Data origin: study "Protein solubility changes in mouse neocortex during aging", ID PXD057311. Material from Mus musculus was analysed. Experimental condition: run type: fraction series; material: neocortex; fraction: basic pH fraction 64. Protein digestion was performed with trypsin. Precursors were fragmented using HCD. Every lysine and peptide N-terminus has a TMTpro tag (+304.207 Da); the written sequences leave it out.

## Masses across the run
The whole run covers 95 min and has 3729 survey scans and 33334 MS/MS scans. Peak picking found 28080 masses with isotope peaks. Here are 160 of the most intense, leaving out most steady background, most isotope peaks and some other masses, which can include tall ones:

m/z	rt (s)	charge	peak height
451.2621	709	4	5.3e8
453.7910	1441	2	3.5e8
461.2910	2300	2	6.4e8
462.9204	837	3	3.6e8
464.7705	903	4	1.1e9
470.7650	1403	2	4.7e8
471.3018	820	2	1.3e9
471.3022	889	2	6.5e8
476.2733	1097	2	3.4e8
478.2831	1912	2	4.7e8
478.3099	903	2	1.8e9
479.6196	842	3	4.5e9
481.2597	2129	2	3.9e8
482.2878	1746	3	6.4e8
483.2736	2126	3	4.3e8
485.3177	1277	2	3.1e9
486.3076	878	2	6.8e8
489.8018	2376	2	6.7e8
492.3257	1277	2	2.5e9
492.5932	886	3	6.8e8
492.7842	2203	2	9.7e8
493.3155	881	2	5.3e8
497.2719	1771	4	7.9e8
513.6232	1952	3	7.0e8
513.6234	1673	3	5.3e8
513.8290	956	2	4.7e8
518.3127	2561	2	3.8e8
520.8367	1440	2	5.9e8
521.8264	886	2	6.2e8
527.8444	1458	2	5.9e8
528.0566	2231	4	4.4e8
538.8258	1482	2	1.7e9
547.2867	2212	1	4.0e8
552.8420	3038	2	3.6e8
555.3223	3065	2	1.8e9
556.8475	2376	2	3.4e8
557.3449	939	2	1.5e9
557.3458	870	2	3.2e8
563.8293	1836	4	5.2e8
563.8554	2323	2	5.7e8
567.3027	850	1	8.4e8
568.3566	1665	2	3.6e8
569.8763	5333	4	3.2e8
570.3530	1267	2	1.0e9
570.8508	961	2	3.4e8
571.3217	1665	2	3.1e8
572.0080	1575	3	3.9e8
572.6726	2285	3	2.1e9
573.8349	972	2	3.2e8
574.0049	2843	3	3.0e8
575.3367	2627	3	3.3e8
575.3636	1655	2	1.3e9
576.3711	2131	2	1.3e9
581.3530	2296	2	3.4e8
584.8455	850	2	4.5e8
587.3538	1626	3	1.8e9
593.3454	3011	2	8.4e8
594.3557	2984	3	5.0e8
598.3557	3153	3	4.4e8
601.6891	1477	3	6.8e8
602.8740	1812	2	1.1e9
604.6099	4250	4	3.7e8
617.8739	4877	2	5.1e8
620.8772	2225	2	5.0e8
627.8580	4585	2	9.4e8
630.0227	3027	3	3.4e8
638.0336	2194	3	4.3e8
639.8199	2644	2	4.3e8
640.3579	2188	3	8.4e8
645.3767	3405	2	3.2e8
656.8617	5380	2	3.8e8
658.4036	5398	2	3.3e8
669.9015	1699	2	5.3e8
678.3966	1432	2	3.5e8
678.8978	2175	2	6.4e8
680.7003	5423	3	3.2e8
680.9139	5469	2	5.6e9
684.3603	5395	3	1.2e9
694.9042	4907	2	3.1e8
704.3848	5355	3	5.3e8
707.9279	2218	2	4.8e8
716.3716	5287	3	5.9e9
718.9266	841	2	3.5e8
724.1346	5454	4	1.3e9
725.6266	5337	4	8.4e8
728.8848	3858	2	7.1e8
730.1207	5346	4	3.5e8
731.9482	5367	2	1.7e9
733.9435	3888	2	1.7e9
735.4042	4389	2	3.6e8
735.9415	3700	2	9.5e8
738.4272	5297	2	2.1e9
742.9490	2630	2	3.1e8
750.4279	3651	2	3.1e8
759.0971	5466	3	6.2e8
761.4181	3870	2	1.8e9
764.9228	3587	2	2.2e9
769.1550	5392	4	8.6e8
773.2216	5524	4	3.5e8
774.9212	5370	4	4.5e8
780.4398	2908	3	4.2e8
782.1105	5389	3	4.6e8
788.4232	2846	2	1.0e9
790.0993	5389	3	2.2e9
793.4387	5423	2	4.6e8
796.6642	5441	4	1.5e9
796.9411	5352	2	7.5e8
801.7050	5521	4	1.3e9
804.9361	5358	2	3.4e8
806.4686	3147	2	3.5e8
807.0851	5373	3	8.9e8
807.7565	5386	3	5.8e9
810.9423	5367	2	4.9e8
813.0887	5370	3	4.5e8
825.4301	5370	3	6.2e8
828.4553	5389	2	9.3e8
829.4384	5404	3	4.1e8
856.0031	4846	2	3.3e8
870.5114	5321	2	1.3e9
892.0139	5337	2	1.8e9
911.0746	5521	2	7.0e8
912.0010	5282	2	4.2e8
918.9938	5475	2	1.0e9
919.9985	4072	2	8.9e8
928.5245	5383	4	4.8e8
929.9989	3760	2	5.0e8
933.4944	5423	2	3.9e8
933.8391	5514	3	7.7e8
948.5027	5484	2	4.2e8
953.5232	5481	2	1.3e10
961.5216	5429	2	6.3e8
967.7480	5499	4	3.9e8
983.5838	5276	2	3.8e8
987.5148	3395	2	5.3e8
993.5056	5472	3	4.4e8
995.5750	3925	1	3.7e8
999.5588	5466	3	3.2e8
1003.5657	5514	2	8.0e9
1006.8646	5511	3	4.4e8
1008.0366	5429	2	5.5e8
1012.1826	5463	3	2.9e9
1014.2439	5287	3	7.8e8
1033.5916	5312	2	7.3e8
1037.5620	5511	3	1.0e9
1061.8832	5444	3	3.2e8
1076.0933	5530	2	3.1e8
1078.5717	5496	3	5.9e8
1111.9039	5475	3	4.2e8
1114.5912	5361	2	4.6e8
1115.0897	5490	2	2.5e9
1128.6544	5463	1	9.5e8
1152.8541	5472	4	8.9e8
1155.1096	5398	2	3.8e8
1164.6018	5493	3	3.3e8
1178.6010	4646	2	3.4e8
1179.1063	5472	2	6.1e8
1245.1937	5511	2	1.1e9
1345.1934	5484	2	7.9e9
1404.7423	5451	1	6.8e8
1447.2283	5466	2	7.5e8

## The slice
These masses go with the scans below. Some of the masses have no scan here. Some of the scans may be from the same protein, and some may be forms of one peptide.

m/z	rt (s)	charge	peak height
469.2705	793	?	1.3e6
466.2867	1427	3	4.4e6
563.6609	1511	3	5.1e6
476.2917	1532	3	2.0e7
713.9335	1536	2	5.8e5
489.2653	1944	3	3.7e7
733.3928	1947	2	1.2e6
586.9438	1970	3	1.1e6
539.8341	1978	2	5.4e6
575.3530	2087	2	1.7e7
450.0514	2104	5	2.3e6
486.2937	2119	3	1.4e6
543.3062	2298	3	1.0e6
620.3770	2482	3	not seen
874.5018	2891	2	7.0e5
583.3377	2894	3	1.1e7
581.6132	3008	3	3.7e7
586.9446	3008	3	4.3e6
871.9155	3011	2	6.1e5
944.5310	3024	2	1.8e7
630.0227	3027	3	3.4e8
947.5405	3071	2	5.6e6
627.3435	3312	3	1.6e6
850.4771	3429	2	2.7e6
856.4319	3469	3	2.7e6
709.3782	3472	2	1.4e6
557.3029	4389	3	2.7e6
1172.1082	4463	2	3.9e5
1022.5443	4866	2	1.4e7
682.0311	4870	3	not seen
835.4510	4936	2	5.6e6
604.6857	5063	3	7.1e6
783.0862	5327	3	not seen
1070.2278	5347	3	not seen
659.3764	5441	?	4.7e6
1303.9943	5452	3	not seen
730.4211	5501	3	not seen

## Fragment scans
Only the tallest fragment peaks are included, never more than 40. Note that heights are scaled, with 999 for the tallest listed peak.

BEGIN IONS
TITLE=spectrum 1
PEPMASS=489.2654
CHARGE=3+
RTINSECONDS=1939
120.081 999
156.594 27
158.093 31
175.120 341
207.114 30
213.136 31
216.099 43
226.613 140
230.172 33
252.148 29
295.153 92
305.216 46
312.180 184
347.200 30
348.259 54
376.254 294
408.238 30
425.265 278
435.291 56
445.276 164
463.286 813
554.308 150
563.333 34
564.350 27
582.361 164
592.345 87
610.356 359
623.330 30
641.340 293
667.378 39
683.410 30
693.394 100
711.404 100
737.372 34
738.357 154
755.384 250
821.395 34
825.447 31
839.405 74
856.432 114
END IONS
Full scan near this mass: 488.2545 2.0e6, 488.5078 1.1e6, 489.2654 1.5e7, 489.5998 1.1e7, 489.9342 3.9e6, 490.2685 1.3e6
Match: ASFTNSELHR 0.99
Source protein: Tyrosine-protein phosphatase non-receptor type 23 (Ptpn23, Q6PB44)
Matched peaks:
y1: 175.12
y2: 312.18
y2++: 156.59
y3: 425.27
y3++: 213.14
y4: 554.31
y5: 641.34
y6: 755.38
y7: 856.43
b1: 376.25
b2: 463.29
b3: 610.36
b4: 711.40
b5: 825.45
y1-NH3: 158.09
y2-NH3: 295.15
y3-NH3: 408.24
y5-H2O: 623.33
y6-H2O: 737.37
y6-NH3: 738.36
y7-NH3: 839.41
b2-H2O: 445.28
b3-H2O: 592.35
b4-H2O: 693.39
a1: 348.26
a2: 435.29
a3: 582.36
a4: 683.41
internal TN: 216.10
immonium F: 120.08
intact tag: 305.22

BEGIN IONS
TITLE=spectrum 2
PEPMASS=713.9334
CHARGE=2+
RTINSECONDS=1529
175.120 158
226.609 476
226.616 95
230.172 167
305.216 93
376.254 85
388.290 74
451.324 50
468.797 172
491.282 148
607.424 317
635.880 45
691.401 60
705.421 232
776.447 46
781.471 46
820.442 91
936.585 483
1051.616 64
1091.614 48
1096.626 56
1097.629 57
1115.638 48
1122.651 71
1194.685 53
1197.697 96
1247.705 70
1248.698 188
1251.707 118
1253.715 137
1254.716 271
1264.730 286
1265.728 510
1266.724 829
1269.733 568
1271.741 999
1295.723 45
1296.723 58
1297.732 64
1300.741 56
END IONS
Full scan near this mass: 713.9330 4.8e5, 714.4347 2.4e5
Match: ADSIEKR 0.95
Source protein: Spectrin beta chain (Sptbn2, Q68FG2)
Matched peaks:
y1: 175.12
y2: 607.42
y5: 936.59
y5++: 468.80
y6: 1051.62
b1: 376.25
b2: 491.28
b4: 691.40
b5: 820.44
p-NH3++: 705.42
intact tag: 305.22

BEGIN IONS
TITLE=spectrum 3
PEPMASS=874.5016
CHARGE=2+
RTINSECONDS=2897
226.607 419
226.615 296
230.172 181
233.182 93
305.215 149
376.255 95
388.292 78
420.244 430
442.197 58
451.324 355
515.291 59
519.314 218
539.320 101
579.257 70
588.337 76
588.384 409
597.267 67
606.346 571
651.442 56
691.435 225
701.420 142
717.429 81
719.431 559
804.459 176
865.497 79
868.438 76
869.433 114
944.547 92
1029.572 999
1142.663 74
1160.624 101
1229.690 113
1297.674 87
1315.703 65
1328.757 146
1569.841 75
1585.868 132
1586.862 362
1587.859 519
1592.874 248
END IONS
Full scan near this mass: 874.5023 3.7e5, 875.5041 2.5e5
Match: DVSLPQSEHK 0.99
Source protein: Ganglioside-induced differentiation-associated protein 1-like 1 (Gdap1l1, Q8VE33)
Matched peaks:
y1: 451.32
y2: 588.38
y3: 717.43
y4: 804.46
y6: 1029.57
y6++: 515.29
y7: 1142.66
y8: 1229.69
y9: 1328.76
b1: 420.24
b2: 519.31
b3: 606.35
b4: 719.43
b6: 944.55
b8: 1160.62
b9: 1297.67
b3-H2O: 588.34
b4-H2O: 701.42
a4: 691.44
p-H2O++: 865.50
internal PQSE: 442.20
internal PQSEH: 579.26
intact tag: 305.22

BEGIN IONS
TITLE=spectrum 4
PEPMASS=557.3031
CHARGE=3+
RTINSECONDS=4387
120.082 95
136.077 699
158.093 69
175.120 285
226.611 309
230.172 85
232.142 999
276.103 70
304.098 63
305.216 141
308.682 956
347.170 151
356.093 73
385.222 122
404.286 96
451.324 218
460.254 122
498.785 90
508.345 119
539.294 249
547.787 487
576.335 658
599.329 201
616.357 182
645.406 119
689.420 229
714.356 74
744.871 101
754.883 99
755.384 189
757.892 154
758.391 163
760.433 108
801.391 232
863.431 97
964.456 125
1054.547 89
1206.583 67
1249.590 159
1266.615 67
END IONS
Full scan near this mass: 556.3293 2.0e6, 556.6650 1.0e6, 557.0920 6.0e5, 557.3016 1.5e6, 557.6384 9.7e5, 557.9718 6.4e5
Match: VGDLYSDLRDGR 0.99
Source protein: Spectrin beta chain (Sptbn2, Q68FG2)
Matched peaks:
y1: 175.12
y2: 232.14
y3: 347.17
y5: 616.36
y5++: 308.68
y9++: 547.79
y11: 1266.62
b1: 404.29
b3: 576.34
b4: 689.42
b7: 1054.55
y1-NH3: 158.09
y5-NH3: 599.33
y6-NH3: 714.36
y7-NH3: 801.39
y8-NH3: 964.46
y11-NH3: 1249.59
internal DLR: 385.22
immonium Y: 136.08
intact tag: 305.22

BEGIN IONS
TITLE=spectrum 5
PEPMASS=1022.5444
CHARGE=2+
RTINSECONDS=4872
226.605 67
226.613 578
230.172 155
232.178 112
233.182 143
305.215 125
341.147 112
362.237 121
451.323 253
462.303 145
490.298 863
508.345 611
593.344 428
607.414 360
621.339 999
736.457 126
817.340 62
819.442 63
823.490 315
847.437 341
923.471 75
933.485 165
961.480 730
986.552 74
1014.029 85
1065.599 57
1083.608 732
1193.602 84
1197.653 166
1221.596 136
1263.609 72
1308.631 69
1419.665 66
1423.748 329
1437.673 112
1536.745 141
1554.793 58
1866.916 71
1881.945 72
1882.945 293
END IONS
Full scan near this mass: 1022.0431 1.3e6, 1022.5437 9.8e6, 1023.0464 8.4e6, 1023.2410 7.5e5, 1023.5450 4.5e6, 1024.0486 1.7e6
Match: GQMPENPYSEVGK 0.99
Source protein: SH3 and multiple ankyrin repeat domains protein 2 (Shank2, Q80Z38)
Matched peaks:
y1: 451.32
y2: 508.35
y3: 607.41
y4: 736.46
y5: 823.49
y6: 986.55
y7: 1083.61
y8: 1197.65
y10: 1423.75
y11: 1554.79
b1: 362.24
b2: 490.30
b3: 621.34
b5: 847.44
b6: 961.48
b8: 1221.60
b9: 1308.63
b10: 1437.67
b11: 1536.75
y7-H2O: 1065.60
b10-H2O: 1419.67
a2: 462.30
a3: 593.34
a5: 819.44
a6: 933.49
a8: 1193.60
p-NH3++: 1014.03
internal PEN: 341.15
intact tag: 305.22

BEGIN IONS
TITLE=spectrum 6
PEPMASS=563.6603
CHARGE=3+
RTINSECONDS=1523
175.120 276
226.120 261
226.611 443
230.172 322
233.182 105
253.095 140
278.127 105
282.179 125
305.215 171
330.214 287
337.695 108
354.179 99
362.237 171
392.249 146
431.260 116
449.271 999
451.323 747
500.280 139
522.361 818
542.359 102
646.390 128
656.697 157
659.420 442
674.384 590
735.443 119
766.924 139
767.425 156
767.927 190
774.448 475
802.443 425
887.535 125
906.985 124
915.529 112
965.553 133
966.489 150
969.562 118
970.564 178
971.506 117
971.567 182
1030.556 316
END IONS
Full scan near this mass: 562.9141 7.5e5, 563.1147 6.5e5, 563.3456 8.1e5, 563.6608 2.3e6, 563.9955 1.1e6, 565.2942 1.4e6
Match: GSPQQIDHAK 0.99
Source protein: Far upstream element-binding protein 2 (Khsrp, Q3U0V1)
Matched peaks:
y1: 451.32
y2: 522.36
y3: 659.42
y3++: 330.21
y4: 774.45
y5: 887.54
b1: 362.24
b2: 449.27
b4: 674.38
b5: 802.44
b6: 915.53
b7: 1030.56
b2-H2O: 431.26
a4: 646.39
internal PQ: 226.12
internal DH: 253.10
internal PQQ: 354.18
intact tag: 305.22

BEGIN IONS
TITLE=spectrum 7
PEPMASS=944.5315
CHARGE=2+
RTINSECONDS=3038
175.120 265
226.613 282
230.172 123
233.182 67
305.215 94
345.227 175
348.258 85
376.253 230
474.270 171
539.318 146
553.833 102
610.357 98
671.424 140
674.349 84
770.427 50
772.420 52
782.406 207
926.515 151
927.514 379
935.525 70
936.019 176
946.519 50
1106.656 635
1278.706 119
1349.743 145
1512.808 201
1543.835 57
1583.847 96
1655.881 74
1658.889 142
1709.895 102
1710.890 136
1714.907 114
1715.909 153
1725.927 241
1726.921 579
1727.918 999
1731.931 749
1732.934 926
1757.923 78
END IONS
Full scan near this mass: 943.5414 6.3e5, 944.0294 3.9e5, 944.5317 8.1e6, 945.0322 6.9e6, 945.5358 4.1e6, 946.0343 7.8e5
Match: AYAGDKAEEIGR 0.99
Source protein: Spectrin beta chain (Sptbn2, Q68FG2)
Matched peaks:
y1: 175.12
y3: 345.23
y4: 474.27
y6: 674.35
y7: 1106.66
y7++: 553.83
y9: 1278.71
y10: 1349.74
y11: 1512.81
b1: 376.25
b2: 539.32
b3: 610.36
b5: 782.41
b9: 1543.84
b9++: 772.42
a1: 348.26
p-H2O++: 935.53
p-NH3++: 936.02
intact tag: 305.22

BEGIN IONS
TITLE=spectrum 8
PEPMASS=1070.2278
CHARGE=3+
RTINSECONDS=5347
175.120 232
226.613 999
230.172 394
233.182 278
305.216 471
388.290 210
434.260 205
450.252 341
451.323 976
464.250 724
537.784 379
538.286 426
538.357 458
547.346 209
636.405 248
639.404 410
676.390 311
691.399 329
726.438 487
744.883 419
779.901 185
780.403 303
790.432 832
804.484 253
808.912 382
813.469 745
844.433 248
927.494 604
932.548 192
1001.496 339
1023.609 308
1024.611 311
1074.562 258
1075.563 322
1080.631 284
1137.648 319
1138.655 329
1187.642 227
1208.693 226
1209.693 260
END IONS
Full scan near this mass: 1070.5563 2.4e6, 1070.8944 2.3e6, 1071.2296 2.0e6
Match: ELENHFLGGGEAGAQGEAGGPLSSTSK 0.99
Source protein: SH3 and multiple ankyrin repeat domains protein 2 (Shank2, Q80Z38)
Matched peaks:
y1: 451.32
y2: 538.36
y3: 639.40
y4: 726.44
y5: 813.47
y7: 1023.61
y8: 1080.63
y9: 1137.65
y10: 1208.69
b1: 434.26
b2: 547.35
b3: 676.39
b4: 790.43
b5: 927.49
b5++: 464.25
b6: 1074.56
b6++: 537.78
b7: 1187.64
b12++: 779.90
intact tag: 305.22
b6++ M+1: 538.29
b12++ M+1: 780.40
y7 M+1: 1024.61
b6 M+1: 1075.56
y9 M+1: 1138.66
y10 M+1: 1209.69

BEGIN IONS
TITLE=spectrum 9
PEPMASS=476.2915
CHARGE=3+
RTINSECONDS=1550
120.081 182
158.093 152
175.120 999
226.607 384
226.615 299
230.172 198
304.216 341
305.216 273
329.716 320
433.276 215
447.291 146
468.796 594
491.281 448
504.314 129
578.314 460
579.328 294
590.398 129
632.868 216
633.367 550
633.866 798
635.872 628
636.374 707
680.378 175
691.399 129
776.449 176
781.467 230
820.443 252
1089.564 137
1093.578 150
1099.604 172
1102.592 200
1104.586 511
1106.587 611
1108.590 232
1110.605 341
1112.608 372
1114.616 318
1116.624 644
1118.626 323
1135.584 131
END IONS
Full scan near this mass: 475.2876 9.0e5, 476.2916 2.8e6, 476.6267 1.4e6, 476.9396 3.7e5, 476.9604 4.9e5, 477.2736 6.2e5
Same neutral mass as scan 2, at another charge and at about the same time. Recurring here: that scan's b2, b4, b5, y1 and y5++.
Match: ADSIEKR 0.99
Source protein: Spectrin beta chain (Sptbn2, Q68FG2)
Matched peaks:
y1: 175.12
y2++: 304.22
y5++: 468.80
b2: 491.28
b3: 578.31
b4: 691.40
b5: 820.44
y1-NH3: 158.09
y2-NH3: 590.40
intact tag: 305.22

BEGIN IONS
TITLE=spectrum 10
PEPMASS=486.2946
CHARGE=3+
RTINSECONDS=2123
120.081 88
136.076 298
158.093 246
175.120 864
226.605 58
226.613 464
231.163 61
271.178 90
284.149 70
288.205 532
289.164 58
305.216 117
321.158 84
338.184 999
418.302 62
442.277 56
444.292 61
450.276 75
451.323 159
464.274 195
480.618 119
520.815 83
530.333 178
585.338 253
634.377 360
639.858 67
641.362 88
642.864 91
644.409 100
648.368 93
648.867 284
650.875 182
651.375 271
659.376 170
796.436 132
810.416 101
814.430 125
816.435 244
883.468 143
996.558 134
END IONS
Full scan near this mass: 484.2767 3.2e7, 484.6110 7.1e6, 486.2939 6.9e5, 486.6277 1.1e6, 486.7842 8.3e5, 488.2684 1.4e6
Match: RLSHELELR 0.99
Source protein: Spectrin beta chain (Sptbn2, Q68FG2)
Matched peaks:
y1: 175.12
y2: 288.21
y4: 530.33
y5: 659.38
y6: 796.44
y7: 883.47
y8: 996.56
b1++: 231.16
b5++: 464.27
b6++: 520.82
b7++: 585.34
y1-NH3: 158.09
y2-NH3: 271.18
y5-H2O: 641.36
b3-NH3: 644.41
p-NH3+++: 480.62
internal LSH: 338.18
intact tag: 305.22

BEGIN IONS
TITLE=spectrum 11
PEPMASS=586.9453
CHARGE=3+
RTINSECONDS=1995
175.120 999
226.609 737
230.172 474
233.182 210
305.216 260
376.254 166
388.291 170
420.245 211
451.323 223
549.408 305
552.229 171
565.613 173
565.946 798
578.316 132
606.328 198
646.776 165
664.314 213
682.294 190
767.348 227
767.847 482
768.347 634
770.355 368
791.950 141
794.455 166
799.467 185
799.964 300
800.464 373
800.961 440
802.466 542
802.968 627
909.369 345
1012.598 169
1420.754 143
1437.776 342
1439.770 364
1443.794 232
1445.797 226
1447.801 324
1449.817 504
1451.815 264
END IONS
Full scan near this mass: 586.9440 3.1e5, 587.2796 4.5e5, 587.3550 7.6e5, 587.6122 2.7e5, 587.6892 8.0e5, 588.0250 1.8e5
Match: AM(ox)GNRPMEMMDR 0.80; else AMGNRPM(ox)EMMDR 0.05
Too few site-determining ions to place the modification firmly.
Source protein: cGMP-dependent 3',5'-cyclic phosphodiesterase (Pde2a, Q922S4)
Matched peaks for the leading candidate:
y1: 175.12
y4: 552.23
y7: 909.37
b1: 376.25
intact tag: 305.22

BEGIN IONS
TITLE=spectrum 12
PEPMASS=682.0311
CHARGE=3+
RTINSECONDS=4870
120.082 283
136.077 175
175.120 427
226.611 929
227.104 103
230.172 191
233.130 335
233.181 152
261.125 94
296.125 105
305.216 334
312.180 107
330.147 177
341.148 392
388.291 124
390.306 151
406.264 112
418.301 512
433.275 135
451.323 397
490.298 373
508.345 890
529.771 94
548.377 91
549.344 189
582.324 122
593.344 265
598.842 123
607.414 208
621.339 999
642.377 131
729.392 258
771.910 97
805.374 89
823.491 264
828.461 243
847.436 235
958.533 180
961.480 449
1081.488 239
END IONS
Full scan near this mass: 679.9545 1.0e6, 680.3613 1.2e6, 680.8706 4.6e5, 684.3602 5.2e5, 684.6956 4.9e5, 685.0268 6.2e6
Same neutral mass as scan 5, at another charge and at about the same time. Shared peaks include scan 5's b2, b3, b5, b6, y1, y2, y3 and y5.
Match: GQMPENPYSEVGK 0.99
Source protein: SH3 and multiple ankyrin repeat domains protein 2 (Shank2, Q80Z38)
Matched peaks:
y1: 451.32
y2: 508.35
y3: 607.41
y5: 823.49
b2: 490.30
b3: 621.34
b5: 847.44
b6: 961.48
a3: 593.34
internal PEN: 341.15
immonium Y: 136.08
intact tag: 305.22

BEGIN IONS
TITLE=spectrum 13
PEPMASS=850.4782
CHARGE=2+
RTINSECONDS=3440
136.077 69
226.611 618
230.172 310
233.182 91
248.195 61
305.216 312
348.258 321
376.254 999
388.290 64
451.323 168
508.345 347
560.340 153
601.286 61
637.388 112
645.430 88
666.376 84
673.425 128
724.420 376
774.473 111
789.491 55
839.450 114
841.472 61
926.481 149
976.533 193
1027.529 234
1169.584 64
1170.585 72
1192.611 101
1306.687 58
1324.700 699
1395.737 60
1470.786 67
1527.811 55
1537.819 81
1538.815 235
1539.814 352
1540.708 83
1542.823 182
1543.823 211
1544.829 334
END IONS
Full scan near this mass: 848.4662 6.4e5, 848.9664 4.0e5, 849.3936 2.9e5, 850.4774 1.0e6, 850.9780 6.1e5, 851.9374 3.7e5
Match: APSLTSDSEGK 0.99
Source protein: Protein transport protein Sec16A (Sec16a, E9QAT4)
Matched peaks:
y1: 451.32
y2: 508.35
y3: 637.39
y4: 724.42
y5: 839.45
y6: 926.48
y7: 1027.53
y10: 1324.70
b1: 376.25
b3: 560.34
b4: 673.43
b5: 774.47
b7: 976.53
b9: 1192.61
y10-H2O: 1306.69
a1: 348.26
a4: 645.43
p-H2O++: 841.47
internal PSLTSD: 601.29
intact tag: 305.22

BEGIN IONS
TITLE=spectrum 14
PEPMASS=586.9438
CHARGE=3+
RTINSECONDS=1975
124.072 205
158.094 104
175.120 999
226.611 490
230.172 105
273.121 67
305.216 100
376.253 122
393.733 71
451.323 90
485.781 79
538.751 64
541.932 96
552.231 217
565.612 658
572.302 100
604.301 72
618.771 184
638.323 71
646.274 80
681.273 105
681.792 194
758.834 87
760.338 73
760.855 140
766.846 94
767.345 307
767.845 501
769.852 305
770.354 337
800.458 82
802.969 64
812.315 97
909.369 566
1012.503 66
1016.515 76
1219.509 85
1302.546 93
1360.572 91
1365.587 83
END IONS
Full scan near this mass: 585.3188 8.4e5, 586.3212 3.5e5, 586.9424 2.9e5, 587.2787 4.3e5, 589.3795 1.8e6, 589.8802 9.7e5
Match: AM(ox)GNRPMEMMDR 0.99
Source protein: cGMP-dependent 3',5'-cyclic phosphodiesterase (Pde2a, Q922S4)
Matched peaks:
y1: 175.12
y4: 552.23
y5: 681.27
y6: 812.32
y7: 909.37
y10++: 618.77
b1: 376.25
b8++: 604.30
y1-NH3: 158.09
y2-NH3: 273.12
y10-NH3: 1219.51
p-CH4SO+++: 565.61
intact tag: 305.22

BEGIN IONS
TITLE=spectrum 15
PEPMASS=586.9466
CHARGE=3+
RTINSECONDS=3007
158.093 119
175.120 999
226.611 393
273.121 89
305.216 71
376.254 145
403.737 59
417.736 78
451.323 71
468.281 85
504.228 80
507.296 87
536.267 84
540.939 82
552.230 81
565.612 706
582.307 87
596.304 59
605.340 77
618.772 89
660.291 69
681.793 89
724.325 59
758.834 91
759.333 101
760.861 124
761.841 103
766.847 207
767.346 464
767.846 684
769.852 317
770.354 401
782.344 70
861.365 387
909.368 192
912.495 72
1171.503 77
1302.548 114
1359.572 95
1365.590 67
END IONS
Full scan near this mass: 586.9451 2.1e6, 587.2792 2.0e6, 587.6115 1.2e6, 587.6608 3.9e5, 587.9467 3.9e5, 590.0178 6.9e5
The same precursor as scan 14, but 17 min later. Shared peaks include scan 14's b1, y1, y4, y7 and y10++.
Match: AM(ox)GNRPMEMMDR 0.60; else AMGNRPM(ox)EMMDR 0.15; else AMGNRPMEM(ox)MDR 0.05; else another sequence or form 0.20
Too few site-determining ions to place the modification firmly.
Source protein: cGMP-dependent 3',5'-cyclic phosphodiesterase (Pde2a, Q922S4)
Matched peaks for the leading candidate:
y1: 175.12
y4: 552.23
y7: 909.37
y10++: 618.77
b1: 376.25
y1-NH3: 158.09
y2-NH3: 273.12
p-CH4SO+++: 565.61
intact tag: 305.22

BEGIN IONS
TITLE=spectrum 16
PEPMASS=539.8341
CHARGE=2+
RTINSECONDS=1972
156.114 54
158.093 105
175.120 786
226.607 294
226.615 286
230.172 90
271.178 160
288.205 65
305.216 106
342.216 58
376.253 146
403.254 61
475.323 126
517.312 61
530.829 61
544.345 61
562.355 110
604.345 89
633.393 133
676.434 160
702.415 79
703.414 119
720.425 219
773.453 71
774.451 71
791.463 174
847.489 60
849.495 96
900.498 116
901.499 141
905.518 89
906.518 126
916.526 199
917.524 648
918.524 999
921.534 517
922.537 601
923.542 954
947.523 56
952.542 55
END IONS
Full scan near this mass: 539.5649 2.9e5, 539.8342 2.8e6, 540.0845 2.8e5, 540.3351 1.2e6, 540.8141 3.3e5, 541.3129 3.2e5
Match: AVSASALR 0.99
Source protein: Spectrin beta chain (Sptbn2, Q68FG2)
Matched peaks:
y1: 175.12
y2: 288.21
y5: 517.31
y6: 604.35
y7: 703.41
b1: 376.25
b2: 475.32
b3: 562.36
b4: 633.39
b5: 720.43
b6: 791.46
y1-NH3: 158.09
y2-NH3: 271.18
y3-NH3: 342.22
b3-H2O: 544.35
b5-H2O: 702.42
b6-H2O: 773.45
p-H2O++: 530.83
intact tag: 305.22
b6-H2O M+1: 774.45

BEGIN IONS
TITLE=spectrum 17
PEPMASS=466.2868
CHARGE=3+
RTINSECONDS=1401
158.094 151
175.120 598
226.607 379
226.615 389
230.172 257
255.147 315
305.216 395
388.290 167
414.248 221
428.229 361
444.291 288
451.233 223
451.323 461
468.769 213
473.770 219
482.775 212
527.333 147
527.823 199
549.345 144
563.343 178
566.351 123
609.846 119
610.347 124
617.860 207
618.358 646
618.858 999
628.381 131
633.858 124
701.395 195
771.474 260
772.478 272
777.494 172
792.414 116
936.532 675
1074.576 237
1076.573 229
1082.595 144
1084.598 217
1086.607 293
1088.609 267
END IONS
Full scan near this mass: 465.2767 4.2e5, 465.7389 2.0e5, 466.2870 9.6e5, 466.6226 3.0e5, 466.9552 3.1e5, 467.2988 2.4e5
Match: RPPNTLAAPR 0.99
Source protein: SH3 and multiple ankyrin repeat domains protein 2 (Shank2, Q80Z38)
Matched peaks:
y1: 175.12
y4: 414.25
y5: 527.33
y6: 628.38
y9: 936.53
y9++: 468.77
b7++: 527.82
b8++: 563.34
y1-NH3: 158.09
y2-NH3: 255.15
intact tag: 305.22

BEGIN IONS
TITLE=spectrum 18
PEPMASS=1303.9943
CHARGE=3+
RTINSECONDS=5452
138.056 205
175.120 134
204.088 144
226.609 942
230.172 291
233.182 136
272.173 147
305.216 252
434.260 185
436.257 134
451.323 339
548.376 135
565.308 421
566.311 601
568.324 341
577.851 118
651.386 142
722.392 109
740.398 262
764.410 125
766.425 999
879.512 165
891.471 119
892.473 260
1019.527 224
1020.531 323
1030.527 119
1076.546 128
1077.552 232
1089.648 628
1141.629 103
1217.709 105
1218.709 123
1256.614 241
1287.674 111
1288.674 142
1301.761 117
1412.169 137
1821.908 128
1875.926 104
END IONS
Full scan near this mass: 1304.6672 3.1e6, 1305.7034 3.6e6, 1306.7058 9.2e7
Match: MQASKFPEEGGFGDEDETEQPLLPTPGAAPR 0.90
Source protein: SH3 and multiple ankyrin repeat domains protein 2 (Shank2, Q80Z38)
Matched peaks:
y1: 175.12
y2: 272.17
y6: 568.32
y8: 766.43
y9: 879.51
y11: 1089.65
y12: 1217.71
b1: 436.26
b4: 722.39
b5++: 577.85
b6: 1301.76
b6++: 651.39
intact tag: 305.22
y12 M+1: 1218.71

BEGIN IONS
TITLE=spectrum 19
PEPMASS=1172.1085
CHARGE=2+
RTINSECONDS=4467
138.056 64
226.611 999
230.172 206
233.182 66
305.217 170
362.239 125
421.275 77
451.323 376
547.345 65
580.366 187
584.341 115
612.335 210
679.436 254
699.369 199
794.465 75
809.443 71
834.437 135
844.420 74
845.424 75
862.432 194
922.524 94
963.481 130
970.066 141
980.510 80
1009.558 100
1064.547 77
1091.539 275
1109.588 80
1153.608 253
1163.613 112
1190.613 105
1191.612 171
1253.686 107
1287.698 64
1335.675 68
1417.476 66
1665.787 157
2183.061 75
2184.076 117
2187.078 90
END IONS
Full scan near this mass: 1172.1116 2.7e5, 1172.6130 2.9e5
Match: GSYSYTQVGSSGADVEK 0.99
Source protein: Spermine oxidase (Smox, Q99K82)
Matched peaks:
y1: 451.32
y2: 580.37
y3: 679.44
y4: 794.47
y6: 922.52
y7: 1009.56
y9: 1153.61
b1: 362.24
b3: 612.34
b4: 699.37
b5: 862.43
b6: 963.48
b7: 1091.54
b8: 1190.61
b5-H2O: 844.42
a2: 421.28
a3: 584.34
a5: 834.44
intact tag: 305.22
b5-H2O M+1: 845.42

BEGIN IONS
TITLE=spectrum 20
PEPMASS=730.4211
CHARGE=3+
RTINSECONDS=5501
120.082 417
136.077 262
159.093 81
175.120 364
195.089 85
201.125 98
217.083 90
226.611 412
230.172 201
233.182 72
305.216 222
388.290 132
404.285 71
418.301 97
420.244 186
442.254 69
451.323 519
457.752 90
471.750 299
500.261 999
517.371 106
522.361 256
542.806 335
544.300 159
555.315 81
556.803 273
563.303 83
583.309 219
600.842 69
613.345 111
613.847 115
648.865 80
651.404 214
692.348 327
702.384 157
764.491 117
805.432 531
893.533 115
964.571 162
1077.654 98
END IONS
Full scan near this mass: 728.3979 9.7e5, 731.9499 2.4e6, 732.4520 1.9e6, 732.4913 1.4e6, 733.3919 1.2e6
Match: EEELHGILAELEAK 0.99
Source protein: E3 ubiquitin-protein ligase LRSAM1 (Lrsam1, Q80ZI6)
Matched peaks:
y1: 451.32
y2: 522.36
y3: 651.40
y4: 764.49
y5: 893.53
y6: 964.57
y7: 1077.65
b2: 563.30
b3: 692.35
b4: 805.43
b5++: 471.75
b6++: 500.26
b7++: 556.80
b8++: 613.35
b9++: 648.87
internal HG: 195.09
intact tag: 305.22
b8++ M+1: 613.85

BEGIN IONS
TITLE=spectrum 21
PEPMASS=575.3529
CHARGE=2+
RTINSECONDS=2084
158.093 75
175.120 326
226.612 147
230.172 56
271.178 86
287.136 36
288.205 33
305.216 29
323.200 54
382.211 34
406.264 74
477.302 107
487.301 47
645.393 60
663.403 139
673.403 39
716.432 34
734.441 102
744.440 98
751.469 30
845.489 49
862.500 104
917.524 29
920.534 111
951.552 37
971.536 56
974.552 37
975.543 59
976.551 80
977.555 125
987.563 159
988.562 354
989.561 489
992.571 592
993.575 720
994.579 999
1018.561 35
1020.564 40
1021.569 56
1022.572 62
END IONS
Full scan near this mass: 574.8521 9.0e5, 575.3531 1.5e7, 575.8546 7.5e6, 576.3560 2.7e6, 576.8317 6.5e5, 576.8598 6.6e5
Match: TAVSAQLR 0.99
Source protein: UDP-glucose:glycoprotein glucosyltransferase 1 (Uggt1, Q6P5E4)
Matched peaks:
y1: 175.12
y2: 288.21
y4: 487.30
y6: 673.40
y7: 744.44
b1: 406.26
b2: 477.30
b4: 663.40
b5: 734.44
b6: 862.50
y1-NH3: 158.09
y2-NH3: 271.18
b4-H2O: 645.39
b5-H2O: 716.43
internal SAQ: 287.14
intact tag: 305.22

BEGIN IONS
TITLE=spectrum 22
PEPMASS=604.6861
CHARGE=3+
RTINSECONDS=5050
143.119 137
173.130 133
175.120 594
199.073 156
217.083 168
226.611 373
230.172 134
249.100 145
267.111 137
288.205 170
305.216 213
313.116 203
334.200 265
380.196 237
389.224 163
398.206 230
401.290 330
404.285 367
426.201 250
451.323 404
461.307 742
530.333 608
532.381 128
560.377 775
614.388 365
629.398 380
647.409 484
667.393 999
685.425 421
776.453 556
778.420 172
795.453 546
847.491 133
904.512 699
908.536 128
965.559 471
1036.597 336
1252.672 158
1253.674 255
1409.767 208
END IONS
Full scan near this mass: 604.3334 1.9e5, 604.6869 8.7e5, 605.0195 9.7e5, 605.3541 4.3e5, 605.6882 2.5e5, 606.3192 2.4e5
Match: VGVSEAGLQHEILR 0.99
Source protein: E3 ubiquitin-protein ligase LRSAM1 (Lrsam1, Q80ZI6)
Matched peaks:
y1: 175.12
y2: 288.21
y3: 401.29
y4: 530.33
y5: 667.39
y5++: 334.20
y6: 795.45
y7: 908.54
y8: 965.56
y9: 1036.60
y11: 1252.67
b1: 404.29
b2: 461.31
b3: 560.38
b4: 647.41
b5: 776.45
b6: 847.49
b7: 904.51
y6-NH3: 778.42
y6-H2O++: 389.22
b4-H2O: 629.40
a3: 532.38
internal SE-H2O: 199.07
internal SE: 217.08
internal HE-H2O: 249.10
internal HE: 267.11
internal HEI: 380.20
intact tag: 305.22

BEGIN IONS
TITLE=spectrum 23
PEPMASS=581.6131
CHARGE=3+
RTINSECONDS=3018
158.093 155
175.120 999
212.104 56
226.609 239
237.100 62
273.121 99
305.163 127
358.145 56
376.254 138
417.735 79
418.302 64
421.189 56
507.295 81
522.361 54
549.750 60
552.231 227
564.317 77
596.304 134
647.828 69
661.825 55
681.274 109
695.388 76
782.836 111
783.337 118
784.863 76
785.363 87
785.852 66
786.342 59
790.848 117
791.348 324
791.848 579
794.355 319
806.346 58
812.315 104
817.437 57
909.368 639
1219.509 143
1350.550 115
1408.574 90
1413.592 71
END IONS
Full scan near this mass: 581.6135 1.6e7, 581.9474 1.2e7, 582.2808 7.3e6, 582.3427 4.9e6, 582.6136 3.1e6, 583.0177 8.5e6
Relative to scan 14, this peptide measures about 15.99 Da lighter. Recurring here: scan 14's b1, y1, y4, y5, y6 and y7. Shifted by that mass, divided by the ion's charge: that scan's b8++ to 596.30.
Match: AMGNRPMEMMDR 0.99
Source protein: cGMP-dependent 3',5'-cyclic phosphodiesterase (Pde2a, Q922S4)
Matched peaks:
y1: 175.12
y3: 421.19
y4: 552.23
y5: 681.27
y6: 812.32
y7: 909.37
b1: 376.25
b2: 507.30
b3: 564.32
b5++: 417.74
b8++: 596.30
b9++: 661.83
b11++: 784.86
y1-NH3: 158.09
y2-NH3: 273.12
y10-NH3: 1219.51
y11-NH3: 1350.55
b5-NH3: 817.44
internal PME: 358.15
b11++ M+1: 785.36

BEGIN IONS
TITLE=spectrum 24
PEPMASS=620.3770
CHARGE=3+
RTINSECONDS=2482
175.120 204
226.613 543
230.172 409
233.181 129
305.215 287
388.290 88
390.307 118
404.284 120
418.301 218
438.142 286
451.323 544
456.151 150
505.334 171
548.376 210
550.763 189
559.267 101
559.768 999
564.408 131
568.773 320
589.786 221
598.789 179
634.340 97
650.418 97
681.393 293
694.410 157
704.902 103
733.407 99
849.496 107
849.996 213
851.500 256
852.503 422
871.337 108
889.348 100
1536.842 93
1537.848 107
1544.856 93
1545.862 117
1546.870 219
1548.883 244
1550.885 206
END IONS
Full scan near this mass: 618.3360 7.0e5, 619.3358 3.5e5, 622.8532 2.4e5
Match: AEEVKQDK 0.90
Source protein: UDP-glucose:glycoprotein glucosyltransferase 1 (Uggt1, Q6P5E4)
Matched peaks:
y1: 451.32
y3: 694.41
b3: 634.34
b4: 733.41
b7++: 704.90
intact tag: 305.22

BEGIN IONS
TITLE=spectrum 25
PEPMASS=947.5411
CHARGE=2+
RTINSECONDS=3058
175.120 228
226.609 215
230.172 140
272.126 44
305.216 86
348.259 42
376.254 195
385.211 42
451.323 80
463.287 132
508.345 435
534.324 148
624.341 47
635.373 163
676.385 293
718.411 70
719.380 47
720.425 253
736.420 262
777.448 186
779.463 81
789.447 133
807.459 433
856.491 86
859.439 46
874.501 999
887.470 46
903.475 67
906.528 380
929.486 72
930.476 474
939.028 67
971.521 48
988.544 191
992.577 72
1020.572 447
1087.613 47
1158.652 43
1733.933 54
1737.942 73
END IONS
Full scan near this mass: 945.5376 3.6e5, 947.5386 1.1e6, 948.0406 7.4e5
Match: ASATTAVNPGPDGK 0.99
Source protein: Beta-crystallin B1 (Crybb1, Q9WVJ5)
Matched peaks:
y1: 451.32
y2: 508.35
y4: 720.43
y5: 777.45
y6: 874.50
y7: 988.54
y8: 1087.61
y9: 1158.65
b1: 376.25
b2: 463.29
b3: 534.32
b4: 635.37
b5: 736.42
b6: 807.46
b7: 906.53
b8: 1020.57
y6-H2O: 856.49
y7-NH3: 971.52
b5-H2O: 718.41
b6-H2O: 789.45
a1: 348.26
a6: 779.46
a8: 992.58
p-NH3++: 939.03
intact tag: 305.22

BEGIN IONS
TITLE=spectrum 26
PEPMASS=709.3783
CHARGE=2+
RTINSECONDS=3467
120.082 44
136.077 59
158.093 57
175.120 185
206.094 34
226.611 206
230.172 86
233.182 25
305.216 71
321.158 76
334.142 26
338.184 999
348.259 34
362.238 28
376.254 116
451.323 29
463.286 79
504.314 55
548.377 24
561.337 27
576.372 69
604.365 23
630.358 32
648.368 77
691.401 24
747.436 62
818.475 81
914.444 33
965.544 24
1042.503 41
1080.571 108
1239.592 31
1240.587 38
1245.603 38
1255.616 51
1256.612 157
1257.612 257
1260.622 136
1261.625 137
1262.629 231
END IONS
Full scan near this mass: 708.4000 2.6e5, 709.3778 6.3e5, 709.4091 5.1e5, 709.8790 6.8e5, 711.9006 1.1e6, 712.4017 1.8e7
Match: AQGSVAFDYR 0.99
Source protein: Spectrin beta chain (Sptbn2, Q68FG2)
Matched peaks:
y1: 175.12
y2: 338.18
y8: 914.44
y9: 1042.50
b1: 376.25
b2: 504.31
b3: 561.34
b4: 648.37
b5: 747.44
b6: 818.48
b7: 965.54
b8: 1080.57
y1-NH3: 158.09
y2-NH3: 321.16
b4-H2O: 630.36
a1: 348.26
internal AFD: 334.14
immonium F: 120.08
immonium Y: 136.08
intact tag: 305.22

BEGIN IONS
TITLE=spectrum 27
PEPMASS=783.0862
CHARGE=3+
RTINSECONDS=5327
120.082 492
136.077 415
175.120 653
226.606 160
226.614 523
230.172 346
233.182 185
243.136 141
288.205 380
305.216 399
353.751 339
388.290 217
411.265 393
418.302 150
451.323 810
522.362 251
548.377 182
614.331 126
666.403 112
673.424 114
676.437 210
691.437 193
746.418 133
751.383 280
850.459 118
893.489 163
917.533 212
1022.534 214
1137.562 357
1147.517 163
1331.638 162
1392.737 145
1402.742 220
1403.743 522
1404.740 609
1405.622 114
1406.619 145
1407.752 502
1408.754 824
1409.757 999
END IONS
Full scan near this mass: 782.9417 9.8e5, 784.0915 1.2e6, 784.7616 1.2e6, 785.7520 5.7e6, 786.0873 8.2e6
Match: LVSSPEVGHDEFSTQALAR 0.99
Source protein: Spectrin beta chain (Sptbn2, Q68FG2)
Matched peaks:
y1: 175.12
y7: 746.42
y8: 893.49
y9: 1022.53
y10: 1137.56
y12: 1331.64
b1: 418.30
b4: 691.44
b6: 917.53
b4-H2O: 673.42
immonium F: 120.08
intact tag: 305.22

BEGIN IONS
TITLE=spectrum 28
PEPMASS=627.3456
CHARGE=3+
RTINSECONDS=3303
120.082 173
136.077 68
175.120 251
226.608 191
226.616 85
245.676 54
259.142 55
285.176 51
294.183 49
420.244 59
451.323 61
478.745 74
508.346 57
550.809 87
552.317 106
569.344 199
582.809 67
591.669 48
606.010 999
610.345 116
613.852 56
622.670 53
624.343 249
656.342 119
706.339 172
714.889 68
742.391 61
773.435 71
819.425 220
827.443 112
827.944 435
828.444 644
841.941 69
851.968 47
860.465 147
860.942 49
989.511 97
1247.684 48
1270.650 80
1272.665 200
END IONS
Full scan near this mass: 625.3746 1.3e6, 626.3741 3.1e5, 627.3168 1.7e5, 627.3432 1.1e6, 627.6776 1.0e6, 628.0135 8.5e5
Match: M(ox)RPSVESGFPPVTR 0.99
Source protein: SH3 and multiple ankyrin repeat domains protein 2 (Shank2, Q80Z38)
Matched peaks:
y1: 175.12
y5: 569.34
y5++: 285.18
y7: 773.44
y8: 860.47
y9: 989.51
y12: 1272.67
y13++: 714.89
b8++: 582.81
b9++: 656.34
y2-NH3: 259.14
y5-NH3: 552.32
b9-CH4SO: 1247.68
p-CH4SO+++: 606.01
internal PPV: 294.18
immonium F: 120.08

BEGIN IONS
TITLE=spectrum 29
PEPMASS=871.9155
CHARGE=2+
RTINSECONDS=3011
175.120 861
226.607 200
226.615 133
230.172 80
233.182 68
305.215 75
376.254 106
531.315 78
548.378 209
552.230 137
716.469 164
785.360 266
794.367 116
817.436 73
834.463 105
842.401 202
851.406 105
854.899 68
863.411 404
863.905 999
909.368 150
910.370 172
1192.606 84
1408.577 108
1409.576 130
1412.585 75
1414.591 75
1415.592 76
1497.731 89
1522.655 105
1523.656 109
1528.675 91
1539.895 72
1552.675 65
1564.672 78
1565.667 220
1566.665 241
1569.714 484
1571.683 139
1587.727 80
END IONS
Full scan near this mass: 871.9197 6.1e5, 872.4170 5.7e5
Same neutral mass as scan 23, in a different charge state and at about the same time. Shared peaks include that scan's b1, y1, y4 and y7.
Match: AMGNRPMEMMDR 0.90
Source protein: cGMP-dependent 3',5'-cyclic phosphodiesterase (Pde2a, Q922S4)
Matched peaks:
y1: 175.12
y4: 552.23
y7: 909.37
b1: 376.25
b5: 834.46
b5-NH3: 817.44
intact tag: 305.22
y7 M+1: 910.37

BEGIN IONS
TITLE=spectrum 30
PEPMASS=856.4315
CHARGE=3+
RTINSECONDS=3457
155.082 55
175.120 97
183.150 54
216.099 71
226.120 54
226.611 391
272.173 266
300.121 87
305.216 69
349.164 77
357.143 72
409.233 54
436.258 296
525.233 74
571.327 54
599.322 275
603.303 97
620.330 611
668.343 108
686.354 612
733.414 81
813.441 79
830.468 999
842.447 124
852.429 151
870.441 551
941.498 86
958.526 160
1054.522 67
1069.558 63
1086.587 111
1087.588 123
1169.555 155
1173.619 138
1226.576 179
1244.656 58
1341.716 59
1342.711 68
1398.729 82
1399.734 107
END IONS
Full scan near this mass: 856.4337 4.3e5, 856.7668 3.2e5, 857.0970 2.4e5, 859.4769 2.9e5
Match: MYSPSPSDGPASQQPLPNHPR 0.99
Source protein: Protein transport protein Sec16A (Sec16a, E9QAT4)
Matched peaks:
y1: 175.12
y2: 272.17
y3: 409.23
y5: 620.33
y6: 733.41
y7: 830.47
y8: 958.53
y9: 1086.59
y10: 1173.62
y11: 1244.66
y12: 1341.72
y13: 1398.73
b1: 436.26
b2: 599.32
b3: 686.35
b5: 870.44
b7: 1054.52
b8: 1169.56
b9: 1226.58
y5-NH3: 603.30
y7-NH3: 813.44
y8-NH3: 941.50
y9-NH3: 1069.56
b3-H2O: 668.34
b5-H2O: 852.43
a2: 571.33
a5: 842.45
internal GP: 155.08
internal SQ: 216.10
internal QP: 226.12
internal PSD: 300.12
internal PNH: 349.16
internal PSDG: 357.14
internal PSDGPA: 525.23
intact tag: 305.22
y9 M+1: 1087.59
y12 M+1: 1342.71
y13 M+1: 1399.73

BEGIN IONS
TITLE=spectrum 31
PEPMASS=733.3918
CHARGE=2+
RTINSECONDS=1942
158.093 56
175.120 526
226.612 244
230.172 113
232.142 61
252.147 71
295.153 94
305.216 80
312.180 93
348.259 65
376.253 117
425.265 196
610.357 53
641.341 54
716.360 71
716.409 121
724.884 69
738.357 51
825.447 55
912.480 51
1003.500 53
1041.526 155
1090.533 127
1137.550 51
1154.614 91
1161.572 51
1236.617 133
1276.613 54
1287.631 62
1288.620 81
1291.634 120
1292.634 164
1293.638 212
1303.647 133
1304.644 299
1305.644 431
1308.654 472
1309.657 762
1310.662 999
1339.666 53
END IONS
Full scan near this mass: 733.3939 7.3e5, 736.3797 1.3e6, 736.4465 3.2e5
Same neutral mass as scan 1, in a different charge state and at about the same time. The peaks in common include scan 1's b1, b3, b5, y1, y2, y3 and y5.
Match: ASFTNSELHR 0.99
Source protein: Tyrosine-protein phosphatase non-receptor type 23 (Ptpn23, Q6PB44)
Matched peaks:
y1: 175.12
y2: 312.18
y3: 425.27
y5: 641.34
y8: 1003.50
y9: 1090.53
b1: 376.25
b3: 610.36
b5: 825.45
b6: 912.48
b7: 1041.53
b8: 1154.61
y1-NH3: 158.09
y2-NH3: 295.15
y6-NH3: 738.36
a1: 348.26
p-NH3++: 724.88
intact tag: 305.22

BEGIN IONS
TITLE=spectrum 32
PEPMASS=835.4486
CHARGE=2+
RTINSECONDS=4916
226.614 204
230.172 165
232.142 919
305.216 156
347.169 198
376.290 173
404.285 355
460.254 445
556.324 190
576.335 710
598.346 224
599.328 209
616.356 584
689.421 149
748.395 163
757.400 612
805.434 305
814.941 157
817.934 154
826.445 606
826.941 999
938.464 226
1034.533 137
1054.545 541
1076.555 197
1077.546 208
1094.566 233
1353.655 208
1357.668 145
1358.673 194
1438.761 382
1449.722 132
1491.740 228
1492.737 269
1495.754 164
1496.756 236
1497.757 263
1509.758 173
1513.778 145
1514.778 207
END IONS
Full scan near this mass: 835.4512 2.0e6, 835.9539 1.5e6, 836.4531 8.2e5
Same neutral mass as scan 4, at another charge, but 9 min later. Shared peaks include that scan's b1, b3, b4, b7, y2, y3 and y5.
Match: VGDLYSDLRDGR 0.99
Source protein: Spectrin beta chain (Sptbn2, Q68FG2)
Matched peaks:
y2: 232.14
y3: 347.17
y5: 616.36
y9: 1094.57
b1: 404.29
b3: 576.34
b4: 689.42
b7: 1054.55
b10: 1438.76
b11++: 748.40
y5-H2O: 598.35
y5-NH3: 599.33
y9-H2O: 1076.56
y9-NH3: 1077.55
a1: 376.29
p-H2O++: 826.45
p-NH3++: 826.94
intact tag: 305.22

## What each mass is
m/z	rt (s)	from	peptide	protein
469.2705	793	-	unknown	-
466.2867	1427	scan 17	RPPNTLAAPR	Shank2
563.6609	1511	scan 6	GSPQQIDHAK	Khsrp
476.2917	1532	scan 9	ADSIEKR	Sptbn2
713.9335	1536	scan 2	ADSIEKR	Sptbn2
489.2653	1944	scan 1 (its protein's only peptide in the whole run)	ASFTNSELHR	Ptpn23 (rests on one peptide)
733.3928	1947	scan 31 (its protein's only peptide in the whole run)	ASFTNSELHR	Ptpn23 (rests on one peptide)
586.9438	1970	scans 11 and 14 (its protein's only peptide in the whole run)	AM(ox)GNRPMEMMDR	Pde2a (rests on one peptide)
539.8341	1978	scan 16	AVSASALR	Sptbn2
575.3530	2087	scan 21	TAVSAQLR	Uggt1
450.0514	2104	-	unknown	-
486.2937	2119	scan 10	RLSHELELR	Sptbn2
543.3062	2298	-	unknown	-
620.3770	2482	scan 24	AEEVKQDK	Uggt1
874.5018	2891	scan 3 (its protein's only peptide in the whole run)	DVSLPQSEHK	Gdap1l1 (rests on one peptide)
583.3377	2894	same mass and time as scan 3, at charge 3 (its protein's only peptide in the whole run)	DVSLPQSEHK	Gdap1l1 (rests on one peptide)
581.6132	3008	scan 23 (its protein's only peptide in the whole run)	AMGNRPMEMMDR	Pde2a (rests on one peptide)
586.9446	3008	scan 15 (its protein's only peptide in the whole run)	AM(ox)GNRPMEMMDR (site uncertain)	Pde2a (rests on one peptide)
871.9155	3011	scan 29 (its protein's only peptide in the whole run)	AMGNRPMEMMDR	Pde2a (rests on one peptide)
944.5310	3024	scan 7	AYAGDKAEEIGR	Sptbn2
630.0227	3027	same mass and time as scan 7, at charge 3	AYAGDKAEEIGR	Sptbn2
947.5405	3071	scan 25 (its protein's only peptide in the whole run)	ASATTAVNPGPDGK	Crybb1 (rests on one peptide)
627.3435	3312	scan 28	M(ox)RPSVESGFPPVTR	Shank2
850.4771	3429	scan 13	APSLTSDSEGK	Sec16a
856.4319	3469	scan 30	MYSPSPSDGPASQQPLPNHPR	Sec16a
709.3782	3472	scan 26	AQGSVAFDYR	Sptbn2
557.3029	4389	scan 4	VGDLYSDLRDGR	Sptbn2
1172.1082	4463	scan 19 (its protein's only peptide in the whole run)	GSYSYTQVGSSGADVEK	Smox (rests on one peptide)
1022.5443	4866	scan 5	GQMPENPYSEVGK	Shank2
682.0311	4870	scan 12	GQMPENPYSEVGK	Shank2
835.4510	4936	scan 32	VGDLYSDLRDGR	Sptbn2
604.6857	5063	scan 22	VGVSEAGLQHEILR	Lrsam1
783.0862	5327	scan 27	LVSSPEVGHDEFSTQALAR	Sptbn2
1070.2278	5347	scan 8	ELENHFLGGGEAGAQGEAGGPLSSTSK	Shank2
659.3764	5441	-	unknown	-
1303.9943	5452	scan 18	MQASKFPEEGGFGDEDETEQPLLPTPGAAPR	Shank2
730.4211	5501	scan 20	EEELHGILAELEAK	Lrsam1

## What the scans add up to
- Scans 2, 4, 7, 9, 10, 16, 26, 27 and 32: 7 peptides of Spectrin beta chain (Sptbn2, Q68FG2). These scans cover residues 78-89, 589-596, 769-787, 1253-1259, 1572-1580, 1869-1880 and 2281-2290 of its 2388 residues.
- Scans 5, 8, 12, 17, 18 and 28: 5 peptides of SH3 and multiple ankyrin repeat domains protein 2 (Shank2, Q80Z38). These scans cover residues 27-36, 608-620, 746-803 and 878-891 of its 1476 residues.
- Scans 13 and 30: 2 peptides of Protein transport protein Sec16A (Sec16a, E9QAT4). These scans cover residues 1026-1046 and 2099-2109 of its 2357 residues.
- Scans 20 and 22: 2 peptides of E3 ubiquitin-protein ligase LRSAM1 (Lrsam1, Q80ZI6). These scans cover residues 526-539 and 611-624 of its 727 residues.
- Scans 21 and 24: 2 peptides of UDP-glucose:glycoprotein glucosyltransferase 1 (Uggt1, Q6P5E4). These scans cover residues 363-370 and 1245-1252 of its 1551 residues.